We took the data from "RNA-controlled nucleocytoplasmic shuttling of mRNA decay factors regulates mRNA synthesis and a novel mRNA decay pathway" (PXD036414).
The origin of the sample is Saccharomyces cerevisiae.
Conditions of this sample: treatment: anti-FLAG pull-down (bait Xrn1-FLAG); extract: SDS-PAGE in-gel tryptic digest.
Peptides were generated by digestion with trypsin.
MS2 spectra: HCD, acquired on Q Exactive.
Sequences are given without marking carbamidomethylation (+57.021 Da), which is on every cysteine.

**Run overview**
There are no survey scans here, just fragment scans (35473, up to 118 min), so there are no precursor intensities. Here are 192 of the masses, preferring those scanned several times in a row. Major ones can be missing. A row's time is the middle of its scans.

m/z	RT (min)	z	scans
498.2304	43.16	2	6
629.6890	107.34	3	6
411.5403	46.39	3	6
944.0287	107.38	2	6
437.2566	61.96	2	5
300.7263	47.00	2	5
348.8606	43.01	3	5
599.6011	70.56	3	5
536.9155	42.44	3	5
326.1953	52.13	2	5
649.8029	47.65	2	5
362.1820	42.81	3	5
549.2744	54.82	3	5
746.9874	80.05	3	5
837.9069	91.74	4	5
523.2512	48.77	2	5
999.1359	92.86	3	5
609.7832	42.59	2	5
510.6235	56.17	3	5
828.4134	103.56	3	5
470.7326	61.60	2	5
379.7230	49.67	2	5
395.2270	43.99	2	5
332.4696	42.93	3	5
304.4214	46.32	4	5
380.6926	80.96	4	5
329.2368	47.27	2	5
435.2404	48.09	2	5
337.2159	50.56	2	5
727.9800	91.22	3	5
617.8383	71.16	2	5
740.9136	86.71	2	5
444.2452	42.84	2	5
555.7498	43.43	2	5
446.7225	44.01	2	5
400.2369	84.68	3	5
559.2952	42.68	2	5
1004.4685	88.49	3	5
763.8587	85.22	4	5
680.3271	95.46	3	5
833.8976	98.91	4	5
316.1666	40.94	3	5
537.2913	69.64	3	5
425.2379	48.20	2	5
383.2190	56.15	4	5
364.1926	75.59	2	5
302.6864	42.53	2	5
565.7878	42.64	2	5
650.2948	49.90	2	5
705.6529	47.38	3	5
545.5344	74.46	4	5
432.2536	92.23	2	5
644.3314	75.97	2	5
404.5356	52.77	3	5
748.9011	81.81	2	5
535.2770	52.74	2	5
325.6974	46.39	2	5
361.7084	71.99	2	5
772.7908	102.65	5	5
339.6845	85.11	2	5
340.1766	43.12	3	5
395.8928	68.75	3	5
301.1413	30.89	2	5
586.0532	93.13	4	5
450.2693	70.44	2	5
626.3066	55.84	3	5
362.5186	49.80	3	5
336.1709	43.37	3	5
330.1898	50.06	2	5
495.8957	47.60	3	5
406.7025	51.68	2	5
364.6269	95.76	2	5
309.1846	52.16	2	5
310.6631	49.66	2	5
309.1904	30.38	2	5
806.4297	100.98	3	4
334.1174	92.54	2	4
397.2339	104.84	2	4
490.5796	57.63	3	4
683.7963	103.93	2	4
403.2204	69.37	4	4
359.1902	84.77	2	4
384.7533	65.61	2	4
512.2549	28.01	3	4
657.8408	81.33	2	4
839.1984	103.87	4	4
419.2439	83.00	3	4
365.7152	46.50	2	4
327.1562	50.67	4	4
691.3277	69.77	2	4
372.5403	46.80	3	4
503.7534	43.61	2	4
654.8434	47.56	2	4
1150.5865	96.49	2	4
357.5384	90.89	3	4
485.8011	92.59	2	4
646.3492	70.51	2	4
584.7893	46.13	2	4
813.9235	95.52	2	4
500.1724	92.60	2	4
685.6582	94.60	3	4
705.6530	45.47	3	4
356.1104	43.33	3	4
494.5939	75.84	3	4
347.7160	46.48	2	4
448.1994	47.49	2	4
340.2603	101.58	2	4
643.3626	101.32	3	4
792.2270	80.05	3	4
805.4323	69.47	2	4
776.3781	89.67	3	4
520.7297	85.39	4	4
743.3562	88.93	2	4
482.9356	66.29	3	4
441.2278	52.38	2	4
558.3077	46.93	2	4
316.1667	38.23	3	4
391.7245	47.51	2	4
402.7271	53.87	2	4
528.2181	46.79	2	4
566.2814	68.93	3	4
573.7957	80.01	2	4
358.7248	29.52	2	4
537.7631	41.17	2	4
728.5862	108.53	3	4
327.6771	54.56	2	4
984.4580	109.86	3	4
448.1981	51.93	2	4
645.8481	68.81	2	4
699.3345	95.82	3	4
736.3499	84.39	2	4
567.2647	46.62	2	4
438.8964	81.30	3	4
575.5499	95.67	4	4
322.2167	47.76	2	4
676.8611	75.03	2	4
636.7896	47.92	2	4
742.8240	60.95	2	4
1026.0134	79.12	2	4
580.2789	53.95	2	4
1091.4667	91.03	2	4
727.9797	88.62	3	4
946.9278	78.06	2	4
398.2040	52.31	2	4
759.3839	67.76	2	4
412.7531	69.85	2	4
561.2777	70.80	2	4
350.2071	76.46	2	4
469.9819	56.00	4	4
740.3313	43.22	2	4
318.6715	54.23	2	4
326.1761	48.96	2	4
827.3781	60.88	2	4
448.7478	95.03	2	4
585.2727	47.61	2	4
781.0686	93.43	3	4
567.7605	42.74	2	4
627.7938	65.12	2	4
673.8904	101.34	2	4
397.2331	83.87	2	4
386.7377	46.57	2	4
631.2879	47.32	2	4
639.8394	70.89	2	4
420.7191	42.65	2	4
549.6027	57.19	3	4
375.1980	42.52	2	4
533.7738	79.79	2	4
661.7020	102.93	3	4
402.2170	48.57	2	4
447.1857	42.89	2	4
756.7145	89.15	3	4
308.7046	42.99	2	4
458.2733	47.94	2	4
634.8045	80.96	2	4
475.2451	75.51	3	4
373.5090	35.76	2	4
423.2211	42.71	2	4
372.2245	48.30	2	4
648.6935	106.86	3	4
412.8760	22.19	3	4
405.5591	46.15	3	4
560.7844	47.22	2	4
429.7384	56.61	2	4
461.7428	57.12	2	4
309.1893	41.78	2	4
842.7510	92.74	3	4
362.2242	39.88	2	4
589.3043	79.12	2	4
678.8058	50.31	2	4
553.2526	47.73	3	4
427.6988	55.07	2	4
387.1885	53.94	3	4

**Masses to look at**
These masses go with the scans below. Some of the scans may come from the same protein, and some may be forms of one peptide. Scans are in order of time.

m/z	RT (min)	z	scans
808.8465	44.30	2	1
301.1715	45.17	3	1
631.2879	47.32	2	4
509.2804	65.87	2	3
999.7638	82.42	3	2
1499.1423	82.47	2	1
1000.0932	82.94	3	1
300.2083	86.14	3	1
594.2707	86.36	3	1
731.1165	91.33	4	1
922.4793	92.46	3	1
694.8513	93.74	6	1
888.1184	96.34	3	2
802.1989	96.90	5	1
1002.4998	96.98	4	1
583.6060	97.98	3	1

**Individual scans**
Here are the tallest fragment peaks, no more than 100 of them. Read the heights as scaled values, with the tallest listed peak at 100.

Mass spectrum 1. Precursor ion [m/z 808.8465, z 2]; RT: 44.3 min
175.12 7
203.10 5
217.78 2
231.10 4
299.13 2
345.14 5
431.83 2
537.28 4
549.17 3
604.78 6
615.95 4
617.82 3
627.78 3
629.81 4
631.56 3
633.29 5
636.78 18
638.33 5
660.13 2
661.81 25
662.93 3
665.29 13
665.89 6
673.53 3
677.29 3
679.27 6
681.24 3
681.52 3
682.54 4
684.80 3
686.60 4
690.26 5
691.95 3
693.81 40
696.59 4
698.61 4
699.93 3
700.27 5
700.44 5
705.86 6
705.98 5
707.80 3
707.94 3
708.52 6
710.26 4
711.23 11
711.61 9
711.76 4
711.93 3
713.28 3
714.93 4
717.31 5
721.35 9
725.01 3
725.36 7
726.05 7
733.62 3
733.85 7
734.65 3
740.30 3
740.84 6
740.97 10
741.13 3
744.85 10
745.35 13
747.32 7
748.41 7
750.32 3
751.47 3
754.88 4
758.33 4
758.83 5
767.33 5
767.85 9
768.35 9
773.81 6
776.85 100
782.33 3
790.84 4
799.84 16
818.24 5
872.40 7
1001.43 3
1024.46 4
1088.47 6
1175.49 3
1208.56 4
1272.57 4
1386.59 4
Top candidate: TEGGPSSEM[+15.9949]STSM[+15.9949]KR
Reliability: very strong, 99%
Could also be: nothing close
From: m7GpppN-mRNA hydrolase (DCP2, P53550)
Labelled peaks: y1 (175.12), y4 (537.28), y5 (638.33), y6 (725.36), y7 (872.40), y8 (1001.43), y9 (1088.47), y10 (1175.49), y11 (1272.57), y11^2+ (636.78), y12^2+ (665.29), y13 (1386.59), y13^2+ (693.81), y14^2+ (758.33), b2 (231.10), b4 (345.14), y11-CH4SO (1208.56), y11-CH4SO^2+ (604.78), y11-H2O^2+ (627.78), y12-CH4SO^2+ (633.29), y13-CH4SO^2+ (661.81), y13-H2O^2+ (684.80), b14-NH3^2+ (713.28), a2 (203.10), precursor-CH4SO^2+ (776.85), precursor-H2O^2+ (799.84), internal-GGPS (299.13), y14^2+ isotope (758.83)

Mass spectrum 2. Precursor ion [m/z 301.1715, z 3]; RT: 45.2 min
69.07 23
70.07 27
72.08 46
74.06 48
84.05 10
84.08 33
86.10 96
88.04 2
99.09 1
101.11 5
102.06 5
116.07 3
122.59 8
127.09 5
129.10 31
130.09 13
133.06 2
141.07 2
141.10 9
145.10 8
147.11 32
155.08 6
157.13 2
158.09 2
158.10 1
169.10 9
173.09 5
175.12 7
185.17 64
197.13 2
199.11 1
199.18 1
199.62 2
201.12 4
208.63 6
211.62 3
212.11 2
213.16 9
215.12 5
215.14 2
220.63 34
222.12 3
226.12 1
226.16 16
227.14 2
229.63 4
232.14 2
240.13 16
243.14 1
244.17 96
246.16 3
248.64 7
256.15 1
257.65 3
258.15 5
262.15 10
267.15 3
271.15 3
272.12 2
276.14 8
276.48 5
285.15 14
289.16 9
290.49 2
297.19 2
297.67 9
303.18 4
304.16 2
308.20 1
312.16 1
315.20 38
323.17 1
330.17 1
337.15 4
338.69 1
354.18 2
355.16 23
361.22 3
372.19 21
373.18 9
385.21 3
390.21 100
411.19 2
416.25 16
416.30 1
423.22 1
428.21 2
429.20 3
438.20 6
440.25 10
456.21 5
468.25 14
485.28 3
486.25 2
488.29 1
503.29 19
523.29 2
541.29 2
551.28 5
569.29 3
Top candidate: EKDITAPK
Reliability: very strong, 99%
Could also be: nothing close
From: m7GpppN-mRNA hydrolase (DCP2, P53550)
Labelled peaks: y1 (147.11), y1^2+ (74.06), y2 (244.17), y2^2+ (122.59), y3 (315.20), y3^2+ (158.10), y4 (416.25), y4^2+ (208.63), b2 (258.15), b4 (486.25), y1-H2O (129.10), y1-NH3 (130.09), y2-H2O (226.16), y2-NH3 (227.14), y3-H2O (297.19), y4-H2O^2+ (199.62), b2-H2O (240.13), b3-H2O (355.16), b4-H2O (468.25), b5-H2O (569.29), b5-H2O^2+ (285.15), a1 (102.06), internal-AP-CO (141.10), internal-TA-CO (145.10), internal-TA-H2O (155.08), internal-AP (169.10), internal-TA (173.09), internal-DIT (330.17), imm P (70.07), imm E-H2O (84.05), imm K-NH3 (84.08), imm L/I (86.10), imm D (88.04), imm K (101.11)

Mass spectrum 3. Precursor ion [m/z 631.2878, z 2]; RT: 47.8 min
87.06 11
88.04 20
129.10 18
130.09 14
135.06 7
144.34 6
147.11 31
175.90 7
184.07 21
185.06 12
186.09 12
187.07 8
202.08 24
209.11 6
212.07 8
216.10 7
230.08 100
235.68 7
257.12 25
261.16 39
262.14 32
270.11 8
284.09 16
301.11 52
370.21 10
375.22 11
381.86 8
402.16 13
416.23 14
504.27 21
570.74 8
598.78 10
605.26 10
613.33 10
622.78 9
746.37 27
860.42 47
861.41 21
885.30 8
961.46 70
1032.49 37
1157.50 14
Top candidate: NDATNNQELDK
Reliability: very strong, 99%
Could also be: nothing close
From: m7GpppN-mRNA hydrolase (DCP2, P53550)
Labelled peaks: y1 (147.11), y2 (262.14), y3 (375.22), y4 (504.27), y6 (746.37), y7 (860.42), y8 (961.46), y9 (1032.49), b2 (230.08), b3 (301.11), b4 (402.16), y1-H2O (129.10), y1-NH3 (130.09), b2-H2O (212.07), b3-NH3 (284.09), a1 (87.06), a2 (202.08), precursor-NH3^2+ (622.78), internal-DA (187.07), internal-TN (216.10), imm D (88.04)

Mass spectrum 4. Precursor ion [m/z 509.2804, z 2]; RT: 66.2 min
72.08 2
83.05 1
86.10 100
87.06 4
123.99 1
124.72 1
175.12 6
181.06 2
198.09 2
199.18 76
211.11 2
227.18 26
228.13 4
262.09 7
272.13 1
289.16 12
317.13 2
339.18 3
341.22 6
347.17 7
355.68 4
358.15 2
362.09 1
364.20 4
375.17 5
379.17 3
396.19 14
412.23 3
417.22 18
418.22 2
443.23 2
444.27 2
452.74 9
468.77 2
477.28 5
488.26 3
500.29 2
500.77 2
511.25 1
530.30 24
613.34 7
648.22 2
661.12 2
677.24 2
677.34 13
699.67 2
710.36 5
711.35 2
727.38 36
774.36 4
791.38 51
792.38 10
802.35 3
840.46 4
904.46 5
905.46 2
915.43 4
Top candidate: LLNM[+15.9949]LQNR
Reliability: very strong, 99%
Could also be: nothing close
From: m7GpppN-mRNA hydrolase (DCP2, P53550)
Labelled peaks: y1 (175.12), y2 (289.16), y3 (417.22), y4 (530.30), y5 (677.34), y5^2+ (339.18), y6 (791.38), y6^2+ (396.19), y7 (904.46), y7^2+ (452.74), b2 (227.18), b3 (341.22), b4 (488.26), y2-NH3 (272.13), y5-CH4SO (613.34), y6-CH4SO (727.38), y6-NH3 (774.36), y6-CH4SO^2+ (364.20), a2 (199.18), precursor-CH4SO^2+ (477.28), precursor-NH3^2+ (500.77), internal-LN (228.13), internal-NM[+15.9949] (262.09), internal-LNM[+15.9949] (375.17), imm L/I (86.10), imm N (87.06)

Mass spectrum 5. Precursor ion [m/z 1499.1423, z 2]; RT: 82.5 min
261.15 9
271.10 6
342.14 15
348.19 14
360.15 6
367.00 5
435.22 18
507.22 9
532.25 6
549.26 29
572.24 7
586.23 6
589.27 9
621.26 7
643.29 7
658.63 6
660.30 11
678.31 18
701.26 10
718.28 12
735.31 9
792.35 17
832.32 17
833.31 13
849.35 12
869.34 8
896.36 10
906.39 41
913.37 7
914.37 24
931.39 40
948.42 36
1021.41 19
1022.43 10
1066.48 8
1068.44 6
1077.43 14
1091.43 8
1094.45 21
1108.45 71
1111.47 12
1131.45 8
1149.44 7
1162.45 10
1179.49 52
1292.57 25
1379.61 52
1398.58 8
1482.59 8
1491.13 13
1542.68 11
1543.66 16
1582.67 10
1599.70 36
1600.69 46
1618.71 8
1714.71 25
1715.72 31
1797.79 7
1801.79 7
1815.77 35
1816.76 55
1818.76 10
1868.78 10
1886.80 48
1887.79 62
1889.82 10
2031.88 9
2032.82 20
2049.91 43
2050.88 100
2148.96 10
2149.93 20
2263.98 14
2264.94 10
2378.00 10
Top candidate: NSSAFNNNVYATDGYSLASDNNENSSNK
Reliability: very strong, 99%
Could also be: nothing close
From: m7GpppN-mRNA hydrolase (DCP2, P53550)
Labelled peaks: y2 (261.15), y3 (348.19), y4 (435.22), y5 (549.26), y6 (678.31), y7 (792.35), y8 (906.39), y9 (1021.41), y10 (1108.45), y11 (1179.49), y12 (1292.57), y13 (1379.61), y14 (1542.68), y15 (1599.70), y16 (1714.71), y17 (1815.77), y18 (1886.80), y20 (2148.96), b4 (360.15), b5 (507.22), b6 (621.26), b7 (735.31), b8 (849.35), b9 (948.42), b10 (1111.47), b13 (1398.58), b15 (1618.71), b17 (1818.76), b18 (1889.82), y5-NH3 (532.25), y6-H2O (660.30), y10-NH3 (1091.43), y11-NH3 (1162.45), y15-NH3 (1582.67), y18-H2O (1868.78), y19-H2O (2031.88), y19-NH3 (2032.82), y20-NH3^2+ (1066.48), b3-H2O (271.10), b4-H2O (342.14), b7-NH3 (718.28), b8-NH3 (832.32), b9-NH3 (931.39), b10-NH3 (1094.45), b15-H2O (1600.69), b17-NH3 (1801.79), y16 isotope (1715.72), y17 isotope (1816.76), y18 isotope (1887.79)

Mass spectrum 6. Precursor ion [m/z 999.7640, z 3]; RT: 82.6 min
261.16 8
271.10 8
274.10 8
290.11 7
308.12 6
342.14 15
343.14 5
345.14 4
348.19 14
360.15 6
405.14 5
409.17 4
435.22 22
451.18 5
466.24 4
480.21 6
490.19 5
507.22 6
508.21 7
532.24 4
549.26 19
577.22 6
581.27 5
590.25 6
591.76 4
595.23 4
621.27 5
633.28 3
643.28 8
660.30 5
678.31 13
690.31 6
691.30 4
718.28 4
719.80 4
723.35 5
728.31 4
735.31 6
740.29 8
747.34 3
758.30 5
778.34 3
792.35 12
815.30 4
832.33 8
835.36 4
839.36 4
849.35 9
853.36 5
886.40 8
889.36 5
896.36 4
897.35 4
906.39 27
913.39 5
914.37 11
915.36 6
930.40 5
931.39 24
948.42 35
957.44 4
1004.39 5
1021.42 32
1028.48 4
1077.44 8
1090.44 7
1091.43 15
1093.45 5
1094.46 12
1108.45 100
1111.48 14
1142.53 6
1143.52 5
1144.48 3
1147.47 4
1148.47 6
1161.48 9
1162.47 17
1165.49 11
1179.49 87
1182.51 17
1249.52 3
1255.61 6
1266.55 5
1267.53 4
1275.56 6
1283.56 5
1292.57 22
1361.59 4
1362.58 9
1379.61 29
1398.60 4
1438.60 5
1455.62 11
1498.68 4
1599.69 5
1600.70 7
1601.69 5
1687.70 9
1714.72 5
The same neutral mass as scan 5, at another charge and at about the same time. The peaks in common include scan 5's y8, y9, y10, y11, y12, y13, y15 and y16.
Top candidate: NSSAFNNNVYATDGYSLASDNNENSSNK
Reliability: very strong, 99%
Could also be: nothing close
From: m7GpppN-mRNA hydrolase (DCP2, P53550)
Labelled peaks: y2 (261.16), y3 (348.19), y4 (435.22), y5 (549.26), y6 (678.31), y7 (792.35), y8 (906.39), y9 (1021.42), y10 (1108.45), y11 (1179.49), y11^2+ (590.25), y12 (1292.57), y13 (1379.61), y13^2+ (690.31), y15 (1599.69), y16 (1714.72), b4 (360.15), b5 (507.22), b6 (621.27), b7 (735.31), b8 (849.35), b9 (948.42), b10 (1111.48), b11 (1182.51), b12 (1283.56), b13 (1398.60), b14 (1455.62), y5-NH3 (532.24), y6-H2O (660.30), y8-NH3 (889.36), y9-NH3 (1004.39), y10-H2O (1090.44), y10-NH3 (1091.43), y11-H2O (1161.48), y11-NH3 (1162.47), y13-H2O (1361.59), y13-NH3 (1362.58), b3-H2O (271.10), b4-H2O (342.14), b5-NH3 (490.19), b7-NH3 (718.28), b8-NH3 (832.33), b9-H2O (930.40), b9-NH3 (931.39), b10-NH3 (1094.46), b11-NH3 (1165.49), b12-NH3 (1266.55), b16-H2O (1687.70), internal-TDG (274.10), internal-GYS-H2O (290.11), internal-GYS (308.12), internal-NNN (343.14), internal-ATDG (345.14), internal-YATD (451.18), y15 isotope (1600.70)

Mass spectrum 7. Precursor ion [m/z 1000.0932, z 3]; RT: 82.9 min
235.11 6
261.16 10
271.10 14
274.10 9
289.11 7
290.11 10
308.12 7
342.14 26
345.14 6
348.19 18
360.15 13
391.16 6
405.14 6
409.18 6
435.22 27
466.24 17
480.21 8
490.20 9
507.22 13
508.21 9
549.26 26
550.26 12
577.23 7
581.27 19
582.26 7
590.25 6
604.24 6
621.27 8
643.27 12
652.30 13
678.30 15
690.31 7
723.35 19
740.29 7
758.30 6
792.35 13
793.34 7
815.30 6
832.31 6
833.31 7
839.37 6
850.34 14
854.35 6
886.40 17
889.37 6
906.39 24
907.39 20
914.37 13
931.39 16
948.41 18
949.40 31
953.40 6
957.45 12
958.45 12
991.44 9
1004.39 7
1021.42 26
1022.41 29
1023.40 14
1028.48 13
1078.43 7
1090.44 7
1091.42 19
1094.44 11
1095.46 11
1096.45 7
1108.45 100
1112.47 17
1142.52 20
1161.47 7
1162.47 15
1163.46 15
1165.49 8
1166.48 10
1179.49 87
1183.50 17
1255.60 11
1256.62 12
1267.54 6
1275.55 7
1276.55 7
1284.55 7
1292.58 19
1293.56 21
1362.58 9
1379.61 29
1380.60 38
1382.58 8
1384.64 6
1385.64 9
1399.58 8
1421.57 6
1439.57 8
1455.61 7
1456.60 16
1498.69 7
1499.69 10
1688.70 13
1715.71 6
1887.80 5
Relative to scan 6, this peptide measures about 0.99 Da heavier. Recurring here: scan 6's y8, y9, y10, y11, y11^2+, y12, y13 and y13^2+. Moved by the same mass: that scan's b8 to 850.34, b9 to 949.40, b10 to 1112.47, b11 to 1183.50, b12 to 1284.55.
Top candidate: NSSAFNNN[+0.9840]VYATDGYSLASDNNENSSNK
Reliability: moderate, 70%
Could also be: NSSAFNN[+0.9840]NVYATDGYSLASDNNENSSNK [very weak, 25%]
From: m7GpppN-mRNA hydrolase (DCP2, P53550)
Labelled peaks (first sequence): y2 (261.16), y3 (348.19), y4 (435.22), y5 (549.26), y6 (678.30), y7 (792.35), y8 (906.39), y9 (1021.42), y10 (1108.45), y11 (1179.49), y11^2+ (590.25), y12 (1292.58), y13 (1379.61), y13^2+ (690.31), b3 (289.11), b4 (360.15), b5 (507.22), b6 (621.27), b8 (850.34), b9 (949.40), b10 (1112.47), b11 (1183.50), b12 (1284.55), b13 (1399.58), b14 (1456.60), y8-NH3 (889.37), y9-NH3 (1004.39), y10-H2O (1090.44), y10-NH3 (1091.42), y11-H2O (1161.47), y11-NH3 (1162.47), y12-NH3 (1275.55), y13-NH3 (1362.58), b3-H2O (271.10), b4-H2O (342.14), b5-NH3 (490.20), b6-NH3 (604.24), b8-NH3 (833.31), b9-H2O (931.39), b10-H2O (1094.44), b11-H2O (1165.49), b11-NH3 (1166.48), b12-NH3 (1267.54), b14-NH3 (1439.57), b16-H2O (1688.70), internal-YA (235.11), internal-TDG (274.10), internal-GYS-H2O (290.11), internal-GYS (308.12), internal-ATDG (345.14), y12-NH3 isotope (1276.55)

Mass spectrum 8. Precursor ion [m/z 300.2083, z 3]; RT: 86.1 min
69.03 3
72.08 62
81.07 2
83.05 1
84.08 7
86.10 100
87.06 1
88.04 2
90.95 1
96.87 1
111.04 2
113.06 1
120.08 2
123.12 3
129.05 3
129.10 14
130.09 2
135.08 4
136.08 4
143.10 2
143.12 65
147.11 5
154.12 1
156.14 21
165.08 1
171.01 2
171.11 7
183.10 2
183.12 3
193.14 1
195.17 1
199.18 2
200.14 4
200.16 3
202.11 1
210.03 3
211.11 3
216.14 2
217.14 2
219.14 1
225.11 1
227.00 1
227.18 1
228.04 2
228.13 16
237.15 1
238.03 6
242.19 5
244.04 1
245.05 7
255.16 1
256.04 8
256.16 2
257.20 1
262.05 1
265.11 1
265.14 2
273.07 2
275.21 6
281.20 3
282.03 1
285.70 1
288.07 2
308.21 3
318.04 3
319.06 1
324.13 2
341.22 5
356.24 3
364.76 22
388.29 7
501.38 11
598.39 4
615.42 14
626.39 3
Top candidate: GLLNILKK
Reliability: very strong, 99%
Could also be: nothing close
From: m7GpppN-mRNA hydrolase (DCP2, P53550)
Labelled peaks: y1 (147.11), y2 (275.21), y3 (388.29), y4 (501.38), y5 (615.42), y5^2+ (308.21), y6^2+ (364.76), y7^3+ (281.20), b2 (171.11), y1-H2O (129.10), y1-NH3 (130.09), y2-H2O (257.20), y5-NH3 (598.39), y6-NH3^2+ (356.24), a2 (143.12), internal-LL-CO (199.18), internal-LN-CO (200.14), internal-LL (227.18), internal-LN (228.13), internal-LK (242.19), internal-LLN (341.22), imm K-NH3 (84.08), imm L/I (86.10), imm N (87.06)

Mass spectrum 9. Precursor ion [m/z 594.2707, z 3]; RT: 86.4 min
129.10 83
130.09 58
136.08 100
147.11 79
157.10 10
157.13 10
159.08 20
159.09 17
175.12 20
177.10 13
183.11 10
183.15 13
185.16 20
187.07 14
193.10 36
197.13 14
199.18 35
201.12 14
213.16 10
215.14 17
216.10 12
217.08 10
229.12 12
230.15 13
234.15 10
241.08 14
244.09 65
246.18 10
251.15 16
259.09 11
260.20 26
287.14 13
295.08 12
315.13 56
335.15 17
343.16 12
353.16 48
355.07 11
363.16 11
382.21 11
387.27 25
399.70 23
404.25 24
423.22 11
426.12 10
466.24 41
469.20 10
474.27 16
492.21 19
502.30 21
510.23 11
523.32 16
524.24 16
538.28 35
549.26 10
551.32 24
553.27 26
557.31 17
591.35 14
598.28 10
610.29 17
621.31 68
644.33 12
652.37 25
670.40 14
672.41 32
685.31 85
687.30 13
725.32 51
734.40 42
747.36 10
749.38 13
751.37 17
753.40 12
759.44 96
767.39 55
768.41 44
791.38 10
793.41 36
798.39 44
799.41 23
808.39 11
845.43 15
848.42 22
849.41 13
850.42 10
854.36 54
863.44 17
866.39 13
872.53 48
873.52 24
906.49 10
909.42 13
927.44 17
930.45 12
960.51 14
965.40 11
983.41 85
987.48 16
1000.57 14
Top candidate: SQHLSGDEEIM[+15.9949]MM[+15.9949]LK
Reliability: weak, 50%
Could also be: SQHLSGDEEIM[+15.9949]M[+15.9949]MLK [weak, 45%]; SQHLSGDEEIMM[+15.9949]M[+15.9949]LK [very weak, 5%]
From: m7GpppN-mRNA hydrolase (DCP2, P53550)
Labelled peaks (first sequence): y1 (147.11), y2 (260.20), y4 (538.28), y5 (685.31), y5^2+ (343.16), y6 (798.39), y6^2+ (399.70), y7 (927.44), b2 (216.10), b3 (353.16), b4 (466.24), b5 (553.27), b6 (610.29), b7 (725.32), b7^2+ (363.16), b8 (854.36), b9 (983.41), b9^2+ (492.21), y1-H2O (129.10), y1-NH3 (130.09), y4-CH4SO (474.27), y5-CH4SO (621.31), y6-CH4SO (734.40), y7-CH4SO (863.44), y7-H2O (909.42), b3-H2O (335.15), b9-H2O (965.40), internal-M[+15.9949]MM[+15.9949] (426.12)
Another precursor seems to contribute: TKIEDGFGYDTFGTVK, 3+, precursor 593.29. Ions: b2 (230.15), y2 (246.18), y4 (404.25), y5 (551.32), b6 (644.33), y6 (652.37), y7 (767.39), b8 (848.42), y9 (987.48)

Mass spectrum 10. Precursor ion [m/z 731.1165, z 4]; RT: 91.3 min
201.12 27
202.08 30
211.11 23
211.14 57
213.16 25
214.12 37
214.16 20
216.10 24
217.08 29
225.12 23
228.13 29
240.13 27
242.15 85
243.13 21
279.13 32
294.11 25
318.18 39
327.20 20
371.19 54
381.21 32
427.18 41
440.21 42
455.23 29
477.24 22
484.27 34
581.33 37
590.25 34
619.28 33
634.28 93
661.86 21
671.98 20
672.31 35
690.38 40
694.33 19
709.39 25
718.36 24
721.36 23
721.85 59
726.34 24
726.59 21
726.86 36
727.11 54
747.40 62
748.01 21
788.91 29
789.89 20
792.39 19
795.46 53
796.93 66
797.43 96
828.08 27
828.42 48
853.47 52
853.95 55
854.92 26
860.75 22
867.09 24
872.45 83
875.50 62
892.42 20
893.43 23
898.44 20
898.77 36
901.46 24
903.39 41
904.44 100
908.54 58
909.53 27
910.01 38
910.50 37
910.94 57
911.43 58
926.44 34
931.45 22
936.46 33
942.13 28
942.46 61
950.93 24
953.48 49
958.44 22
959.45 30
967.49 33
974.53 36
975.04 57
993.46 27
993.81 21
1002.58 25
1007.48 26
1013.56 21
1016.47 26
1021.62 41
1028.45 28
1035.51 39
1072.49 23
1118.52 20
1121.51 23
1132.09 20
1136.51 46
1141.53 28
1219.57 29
Top candidate: PLNDGYENISNKDSSHELLNILHGNK
Reliability: strong, 90%
Could also be: nothing close
From: m7GpppN-mRNA hydrolase (DCP2, P53550)
Labelled peaks: y3 (318.18), y4 (455.23), y7 (795.46), y8 (908.54), y9 (1021.62), y14^2+ (788.91), y17^2+ (953.48), y22^3+ (828.08), y24^3+ (904.44), y25^3+ (942.13), b2 (211.14), b4 (440.21), b8 (903.39), b9 (1016.47), b17^2+ (950.93), b17^3+ (634.28), b18^2+ (1007.48), b18^3+ (671.98), y16-NH3^2+ (901.46), precursor-NH3^4+ (726.86), b18^3+ isotope (672.31), precursor-NH3^4+ isotope (727.11), y22^3+ isotope (828.42)

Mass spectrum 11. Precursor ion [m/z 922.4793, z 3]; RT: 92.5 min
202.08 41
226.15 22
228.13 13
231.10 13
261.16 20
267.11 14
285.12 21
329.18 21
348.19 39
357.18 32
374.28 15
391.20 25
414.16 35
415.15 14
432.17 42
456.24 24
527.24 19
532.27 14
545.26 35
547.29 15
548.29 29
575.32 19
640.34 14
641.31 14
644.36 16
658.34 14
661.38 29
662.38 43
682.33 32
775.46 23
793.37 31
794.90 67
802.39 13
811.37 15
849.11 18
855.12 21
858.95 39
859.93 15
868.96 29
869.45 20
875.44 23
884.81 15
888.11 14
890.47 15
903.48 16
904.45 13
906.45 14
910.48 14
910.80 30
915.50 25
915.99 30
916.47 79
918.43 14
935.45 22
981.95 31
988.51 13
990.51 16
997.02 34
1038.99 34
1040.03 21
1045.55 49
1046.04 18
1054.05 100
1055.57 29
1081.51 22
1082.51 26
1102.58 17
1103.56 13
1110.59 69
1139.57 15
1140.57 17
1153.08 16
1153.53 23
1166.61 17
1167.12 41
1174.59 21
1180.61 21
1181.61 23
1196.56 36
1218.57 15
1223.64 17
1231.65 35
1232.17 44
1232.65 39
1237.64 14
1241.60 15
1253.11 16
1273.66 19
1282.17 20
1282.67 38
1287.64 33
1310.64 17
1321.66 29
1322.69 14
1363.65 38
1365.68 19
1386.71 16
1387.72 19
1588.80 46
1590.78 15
Top candidate: NSTELLNYLKPKPLNDGYENISNK at M+1
Reliability: very strong, 99%
Could also be: nothing close
From: m7GpppN-mRNA hydrolase (DCP2, P53550)
Labelled peaks: y2 (261.16), y3 (348.19), y5 (575.32), y10 (1153.53), y12 (1363.65), y12^2+ (682.33), y14 (1588.80), y14^2+ (794.90), y15^2+ (858.95), y16^2+ (915.50), y17^2+ (997.02), y18^2+ (1054.05), y19^2+ (1110.59), y20^2+ (1167.12), y21^2+ (1231.65), y22^2+ (1282.17), y22^3+ (855.12), b2 (202.08), b4 (432.17), b5 (545.26), b6 (658.34), b8 (935.45), b11 (1273.66), y17-NH3^2+ (988.51), b3-H2O (285.12), b4-H2O (414.16), b4-NH3 (415.15), b5-H2O (527.24), b6-H2O (640.34), b6-NH3 (641.31), b8-NH3 (918.43), precursor-NH3^3+ (916.47), internal-KP (226.15), internal-LN (228.13), internal-TE (231.10), internal-ENI (357.18), internal-LNY (391.20), y22^2+ isotope (1282.67)

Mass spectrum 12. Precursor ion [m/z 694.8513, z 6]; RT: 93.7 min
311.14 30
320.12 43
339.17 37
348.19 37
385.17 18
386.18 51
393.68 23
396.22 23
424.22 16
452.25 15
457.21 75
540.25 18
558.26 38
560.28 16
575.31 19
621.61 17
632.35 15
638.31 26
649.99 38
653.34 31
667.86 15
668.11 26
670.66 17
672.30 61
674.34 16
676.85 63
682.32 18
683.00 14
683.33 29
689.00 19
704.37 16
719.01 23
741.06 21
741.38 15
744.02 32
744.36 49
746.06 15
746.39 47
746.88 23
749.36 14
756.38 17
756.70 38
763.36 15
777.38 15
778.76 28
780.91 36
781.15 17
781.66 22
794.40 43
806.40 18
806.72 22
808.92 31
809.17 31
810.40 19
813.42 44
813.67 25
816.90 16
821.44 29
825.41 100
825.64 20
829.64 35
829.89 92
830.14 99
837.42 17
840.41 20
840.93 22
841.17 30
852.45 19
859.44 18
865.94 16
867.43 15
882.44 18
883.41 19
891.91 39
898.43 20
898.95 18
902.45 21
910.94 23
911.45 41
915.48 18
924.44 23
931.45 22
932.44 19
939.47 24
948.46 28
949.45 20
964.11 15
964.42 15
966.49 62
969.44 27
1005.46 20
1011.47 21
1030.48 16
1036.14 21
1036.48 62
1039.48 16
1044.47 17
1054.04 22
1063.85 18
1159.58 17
Top candidate: RNDATNNQELDKNSTELLNYLKPKPLNDGYENISNK at M+1
Reliability: moderate, 80%
Could also be: RNDATNNQELDKN[+0.9840]STELLNYLKPKPLNDGYENISNK [very weak, 5%]; other [very weak, 15%]
From: m7GpppN-mRNA hydrolase (DCP2, P53550)
Labelled peaks (first sequence): y3 (348.19), y5 (575.31), y6 (704.37), y7 (867.43), y8 (924.44), y9 (1039.48), y12^2+ (682.32), y13^2+ (746.39), y16^2+ (915.48), y18^2+ (1054.04), y21^3+ (821.44), b3 (386.18), b4 (457.21), b5 (558.26), b6 (672.30), b7^2+ (393.68), b25^3+ (966.49), b5-H2O (540.25), b7-NH3^2+ (385.17)

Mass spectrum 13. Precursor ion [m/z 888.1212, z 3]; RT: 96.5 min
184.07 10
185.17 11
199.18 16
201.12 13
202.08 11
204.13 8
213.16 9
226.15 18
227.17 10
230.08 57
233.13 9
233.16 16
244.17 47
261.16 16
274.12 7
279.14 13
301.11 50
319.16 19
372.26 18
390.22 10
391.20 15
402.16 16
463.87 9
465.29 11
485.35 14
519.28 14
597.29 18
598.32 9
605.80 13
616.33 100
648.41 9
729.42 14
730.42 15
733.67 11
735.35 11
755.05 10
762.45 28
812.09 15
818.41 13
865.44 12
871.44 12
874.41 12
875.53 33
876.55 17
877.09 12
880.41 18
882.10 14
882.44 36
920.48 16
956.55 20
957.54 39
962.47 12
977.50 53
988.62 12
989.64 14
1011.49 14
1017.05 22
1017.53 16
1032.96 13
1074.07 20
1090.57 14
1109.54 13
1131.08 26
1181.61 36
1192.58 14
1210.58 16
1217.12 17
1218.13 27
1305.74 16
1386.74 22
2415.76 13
Compared with scan 3, the neutral mass is about 1400.78 Da heavier. Shared peaks include that scan's b2, b3 and b4.
Top candidate: NDATNNQELDKNSTELLNYLKPK
Reliability: very strong, 99%
Could also be: nothing close
From: m7GpppN-mRNA hydrolase (DCP2, P53550)
Labelled peaks: y2 (244.17), y3 (372.26), y4 (485.35), y5 (648.41), y6 (762.45), y7 (875.53), y8 (988.62), y11 (1305.74), y17^2+ (1017.05), y18^2+ (1074.07), y20^2+ (1181.61), b2 (230.08), b3 (301.11), b4 (402.16), y2-H2O (226.15), a2 (202.08), precursor-NH3^3+ (882.44), internal-LNY (391.20)

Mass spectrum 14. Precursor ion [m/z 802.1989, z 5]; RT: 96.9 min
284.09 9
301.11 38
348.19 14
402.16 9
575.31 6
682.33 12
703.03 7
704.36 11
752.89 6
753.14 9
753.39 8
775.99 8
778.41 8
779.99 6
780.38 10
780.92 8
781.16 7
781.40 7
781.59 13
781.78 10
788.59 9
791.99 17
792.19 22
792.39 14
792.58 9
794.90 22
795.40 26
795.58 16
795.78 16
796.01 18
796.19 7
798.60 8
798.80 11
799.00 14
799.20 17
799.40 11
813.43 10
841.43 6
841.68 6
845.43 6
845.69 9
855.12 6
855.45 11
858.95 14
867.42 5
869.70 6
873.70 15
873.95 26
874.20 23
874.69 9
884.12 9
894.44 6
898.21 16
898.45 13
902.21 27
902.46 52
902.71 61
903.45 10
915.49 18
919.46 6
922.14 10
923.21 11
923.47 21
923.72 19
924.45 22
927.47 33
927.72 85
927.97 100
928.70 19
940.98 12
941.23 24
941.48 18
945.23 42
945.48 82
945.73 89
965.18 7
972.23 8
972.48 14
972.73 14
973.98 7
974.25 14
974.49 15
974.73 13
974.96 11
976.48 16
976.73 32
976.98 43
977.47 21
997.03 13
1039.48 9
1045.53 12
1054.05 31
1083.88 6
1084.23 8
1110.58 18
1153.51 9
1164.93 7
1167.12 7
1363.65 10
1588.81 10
Compared with scan 13, this peptide measures about 1344.62 Da heavier. Shared peaks include that scan's b3 and b4. Moved by the same mass: that scan's y2 to 1588.81 (y14 here).
Top candidate: NDATNNQELDKNSTELLNYLKPKPLNDGYENISNK
Reliability: very strong, 99%
Could also be: nothing close
From: m7GpppN-mRNA hydrolase (DCP2, P53550)
Labelled peaks: y3 (348.19), y5 (575.31), y6 (704.36), y7 (867.42), y8 (924.45), y9 (1039.48), y10 (1153.51), y12 (1363.65), y12^2+ (682.33), y14 (1588.81), y14^2+ (794.90), y15^2+ (858.95), y16^2+ (915.49), y17^2+ (997.03), y18^2+ (1054.05), y18^3+ (703.03), y19^2+ (1110.58), y20^2+ (1167.12), y20^3+ (778.41), y22^3+ (855.12), y23^3+ (884.12), y24^3+ (922.14), y28^3+ (1083.88), b3 (301.11), b4 (402.16), y18-NH3^2+ (1045.53), b3-NH3 (284.09), precursor-H2O^5+ (798.60), precursor-NH3^5+ (798.80), y14^2+ isotope (795.40), precursor-NH3^5+ isotope (799.00), y22^3+ isotope (855.45)

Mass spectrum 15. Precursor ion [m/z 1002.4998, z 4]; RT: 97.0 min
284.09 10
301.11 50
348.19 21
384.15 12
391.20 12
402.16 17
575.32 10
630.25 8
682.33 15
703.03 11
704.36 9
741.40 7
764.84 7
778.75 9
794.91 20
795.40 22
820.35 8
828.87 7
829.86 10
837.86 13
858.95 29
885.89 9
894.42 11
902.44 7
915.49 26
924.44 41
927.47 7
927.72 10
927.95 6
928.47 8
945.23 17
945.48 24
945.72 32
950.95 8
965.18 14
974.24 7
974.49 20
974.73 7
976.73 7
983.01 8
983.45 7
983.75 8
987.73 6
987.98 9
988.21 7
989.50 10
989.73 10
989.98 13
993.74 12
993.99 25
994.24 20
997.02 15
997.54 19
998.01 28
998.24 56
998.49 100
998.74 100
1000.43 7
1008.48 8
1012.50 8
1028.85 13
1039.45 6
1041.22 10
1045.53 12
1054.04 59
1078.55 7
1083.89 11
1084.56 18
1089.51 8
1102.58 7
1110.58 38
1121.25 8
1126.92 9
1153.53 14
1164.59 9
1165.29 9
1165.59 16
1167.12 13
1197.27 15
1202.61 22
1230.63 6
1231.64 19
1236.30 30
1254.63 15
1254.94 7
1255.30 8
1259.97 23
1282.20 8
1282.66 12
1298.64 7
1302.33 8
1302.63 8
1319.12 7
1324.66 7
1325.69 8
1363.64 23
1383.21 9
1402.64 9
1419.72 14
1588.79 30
Same neutral mass as scan 14, in a different charge state and at about the same time. Shared peaks include that scan's y15^2+, y16^2+, y17^2+, y18^2+, y18^3+, y19^2+, y20^2+ and y28^3+.
Top candidate: NDATNNQELDKNSTELLNYLKPKPLNDGYENISNK
Reliability: very strong, 99%
Could also be: nothing close
From: m7GpppN-mRNA hydrolase (DCP2, P53550)
Labelled peaks: y3 (348.19), y5 (575.32), y6 (704.36), y8 (924.44), y9 (1039.45), y10 (1153.53), y12 (1363.64), y12^2+ (682.33), y14 (1588.79), y14^2+ (794.91), y15^2+ (858.95), y16^2+ (915.49), y17^2+ (997.02), y18^2+ (1054.04), y18^3+ (703.03), y19^2+ (1110.58), y20^2+ (1167.12), y21^2+ (1231.64), y22^2+ (1282.20), y23^2+ (1325.69), y28^3+ (1083.89), y30^3+ (1164.59), y31^3+ (1202.61), y32^3+ (1236.30), y32^4+ (927.47), y33^3+ (1259.97), y33^4+ (945.23), b3 (301.11), b4 (402.16), b6 (630.25), b9 (1000.43), b15^2+ (837.86), b16^2+ (894.42), b17^2+ (950.95), b19^2+ (1089.51), y18-NH3^2+ (1045.53), b3-NH3 (284.09), b4-H2O (384.15), b14-NH3^2+ (764.84), b15-H2O^2+ (828.87), b16-NH3^2+ (885.89), precursor-H2O^4+ (998.01), precursor-NH3^4+ (998.24), internal-LNY (391.20), y32^4+ isotope (927.72), y33^4+ isotope (945.48), y33^4+ 2nd isotope (945.72), precursor-NH3^4+ isotope (998.49), precursor-NH3^4+ 2nd isotope (998.74)

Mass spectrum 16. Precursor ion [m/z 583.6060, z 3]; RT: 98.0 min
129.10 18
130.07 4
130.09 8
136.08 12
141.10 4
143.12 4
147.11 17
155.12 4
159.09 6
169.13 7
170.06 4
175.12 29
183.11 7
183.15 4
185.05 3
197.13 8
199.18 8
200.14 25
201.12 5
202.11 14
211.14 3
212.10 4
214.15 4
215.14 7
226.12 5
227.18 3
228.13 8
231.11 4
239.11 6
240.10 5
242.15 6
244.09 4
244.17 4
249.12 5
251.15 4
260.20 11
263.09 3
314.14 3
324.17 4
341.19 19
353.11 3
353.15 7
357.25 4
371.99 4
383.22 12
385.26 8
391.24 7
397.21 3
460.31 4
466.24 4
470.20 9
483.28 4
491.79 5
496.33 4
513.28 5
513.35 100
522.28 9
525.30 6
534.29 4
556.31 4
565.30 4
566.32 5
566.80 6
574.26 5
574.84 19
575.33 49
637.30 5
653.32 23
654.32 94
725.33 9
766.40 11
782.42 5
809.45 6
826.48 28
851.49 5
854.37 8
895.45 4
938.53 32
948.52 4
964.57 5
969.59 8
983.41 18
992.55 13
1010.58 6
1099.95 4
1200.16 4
Top candidate: SQHLSGDEEIMMMLK
Reliability: very strong, 99%
Could also be: nothing close
From: m7GpppN-mRNA hydrolase (DCP2, P53550)
Labelled peaks: y1 (147.11), y2 (260.20), y3 (391.24), y4 (522.28), y5 (653.32), y6 (766.40), y7 (895.45), b3 (353.15), b4 (466.24), b7 (725.33), b8 (854.37), b9 (983.41), y1-H2O (129.10), y1-NH3 (130.09)

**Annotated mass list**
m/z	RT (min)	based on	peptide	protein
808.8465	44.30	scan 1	TEGGPSSEM[+15.9949]STSM[+15.9949]KR	DCP2
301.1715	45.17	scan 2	EKDITAPK	DCP2
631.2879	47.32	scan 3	NDATNNQELDK	DCP2
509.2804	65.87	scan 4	LLNM[+15.9949]LQNR	DCP2
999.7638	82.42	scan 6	NSSAFNNNVYATDGYSLASDNNENSSNK	DCP2
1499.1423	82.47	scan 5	NSSAFNNNVYATDGYSLASDNNENSSNK	DCP2
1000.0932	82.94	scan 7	NSSAFNNN[+0.9840]VYATDGYSLASDNNENSSNK (site uncertain)	DCP2
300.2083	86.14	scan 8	GLLNILKK	DCP2
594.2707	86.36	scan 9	SQHLSGDEEIM[+15.9949]MM[+15.9949]LK (site uncertain)	DCP2
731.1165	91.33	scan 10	PLNDGYENISNKDSSHELLNILHGNK	DCP2
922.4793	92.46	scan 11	NSTELLNYLKPKPLNDGYENISNK at M+1	DCP2
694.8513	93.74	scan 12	RNDATNNQELDKNSTELLNYLKPKPLNDGYENISNK at M+1 (uncertain)	DCP2
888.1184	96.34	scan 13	NDATNNQELDKNSTELLNYLKPK	DCP2
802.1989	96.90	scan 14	NDATNNQELDKNSTELLNYLKPKPLNDGYENISNK	DCP2
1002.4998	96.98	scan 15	NDATNNQELDKNSTELLNYLKPKPLNDGYENISNK	DCP2
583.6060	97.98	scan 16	SQHLSGDEEIMMMLK	DCP2

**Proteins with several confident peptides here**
- Scans 1, 2, 3, 4, 5, 6, 7, 8, 9, 10, 11, 12, 13, 14, 15 and 16: 12 peptides of m7GpppN-mRNA hydrolase (DCP2, P53550). These scans cover residues 754-768, 803-810, 826-833 and 842-941 of its 970 residues.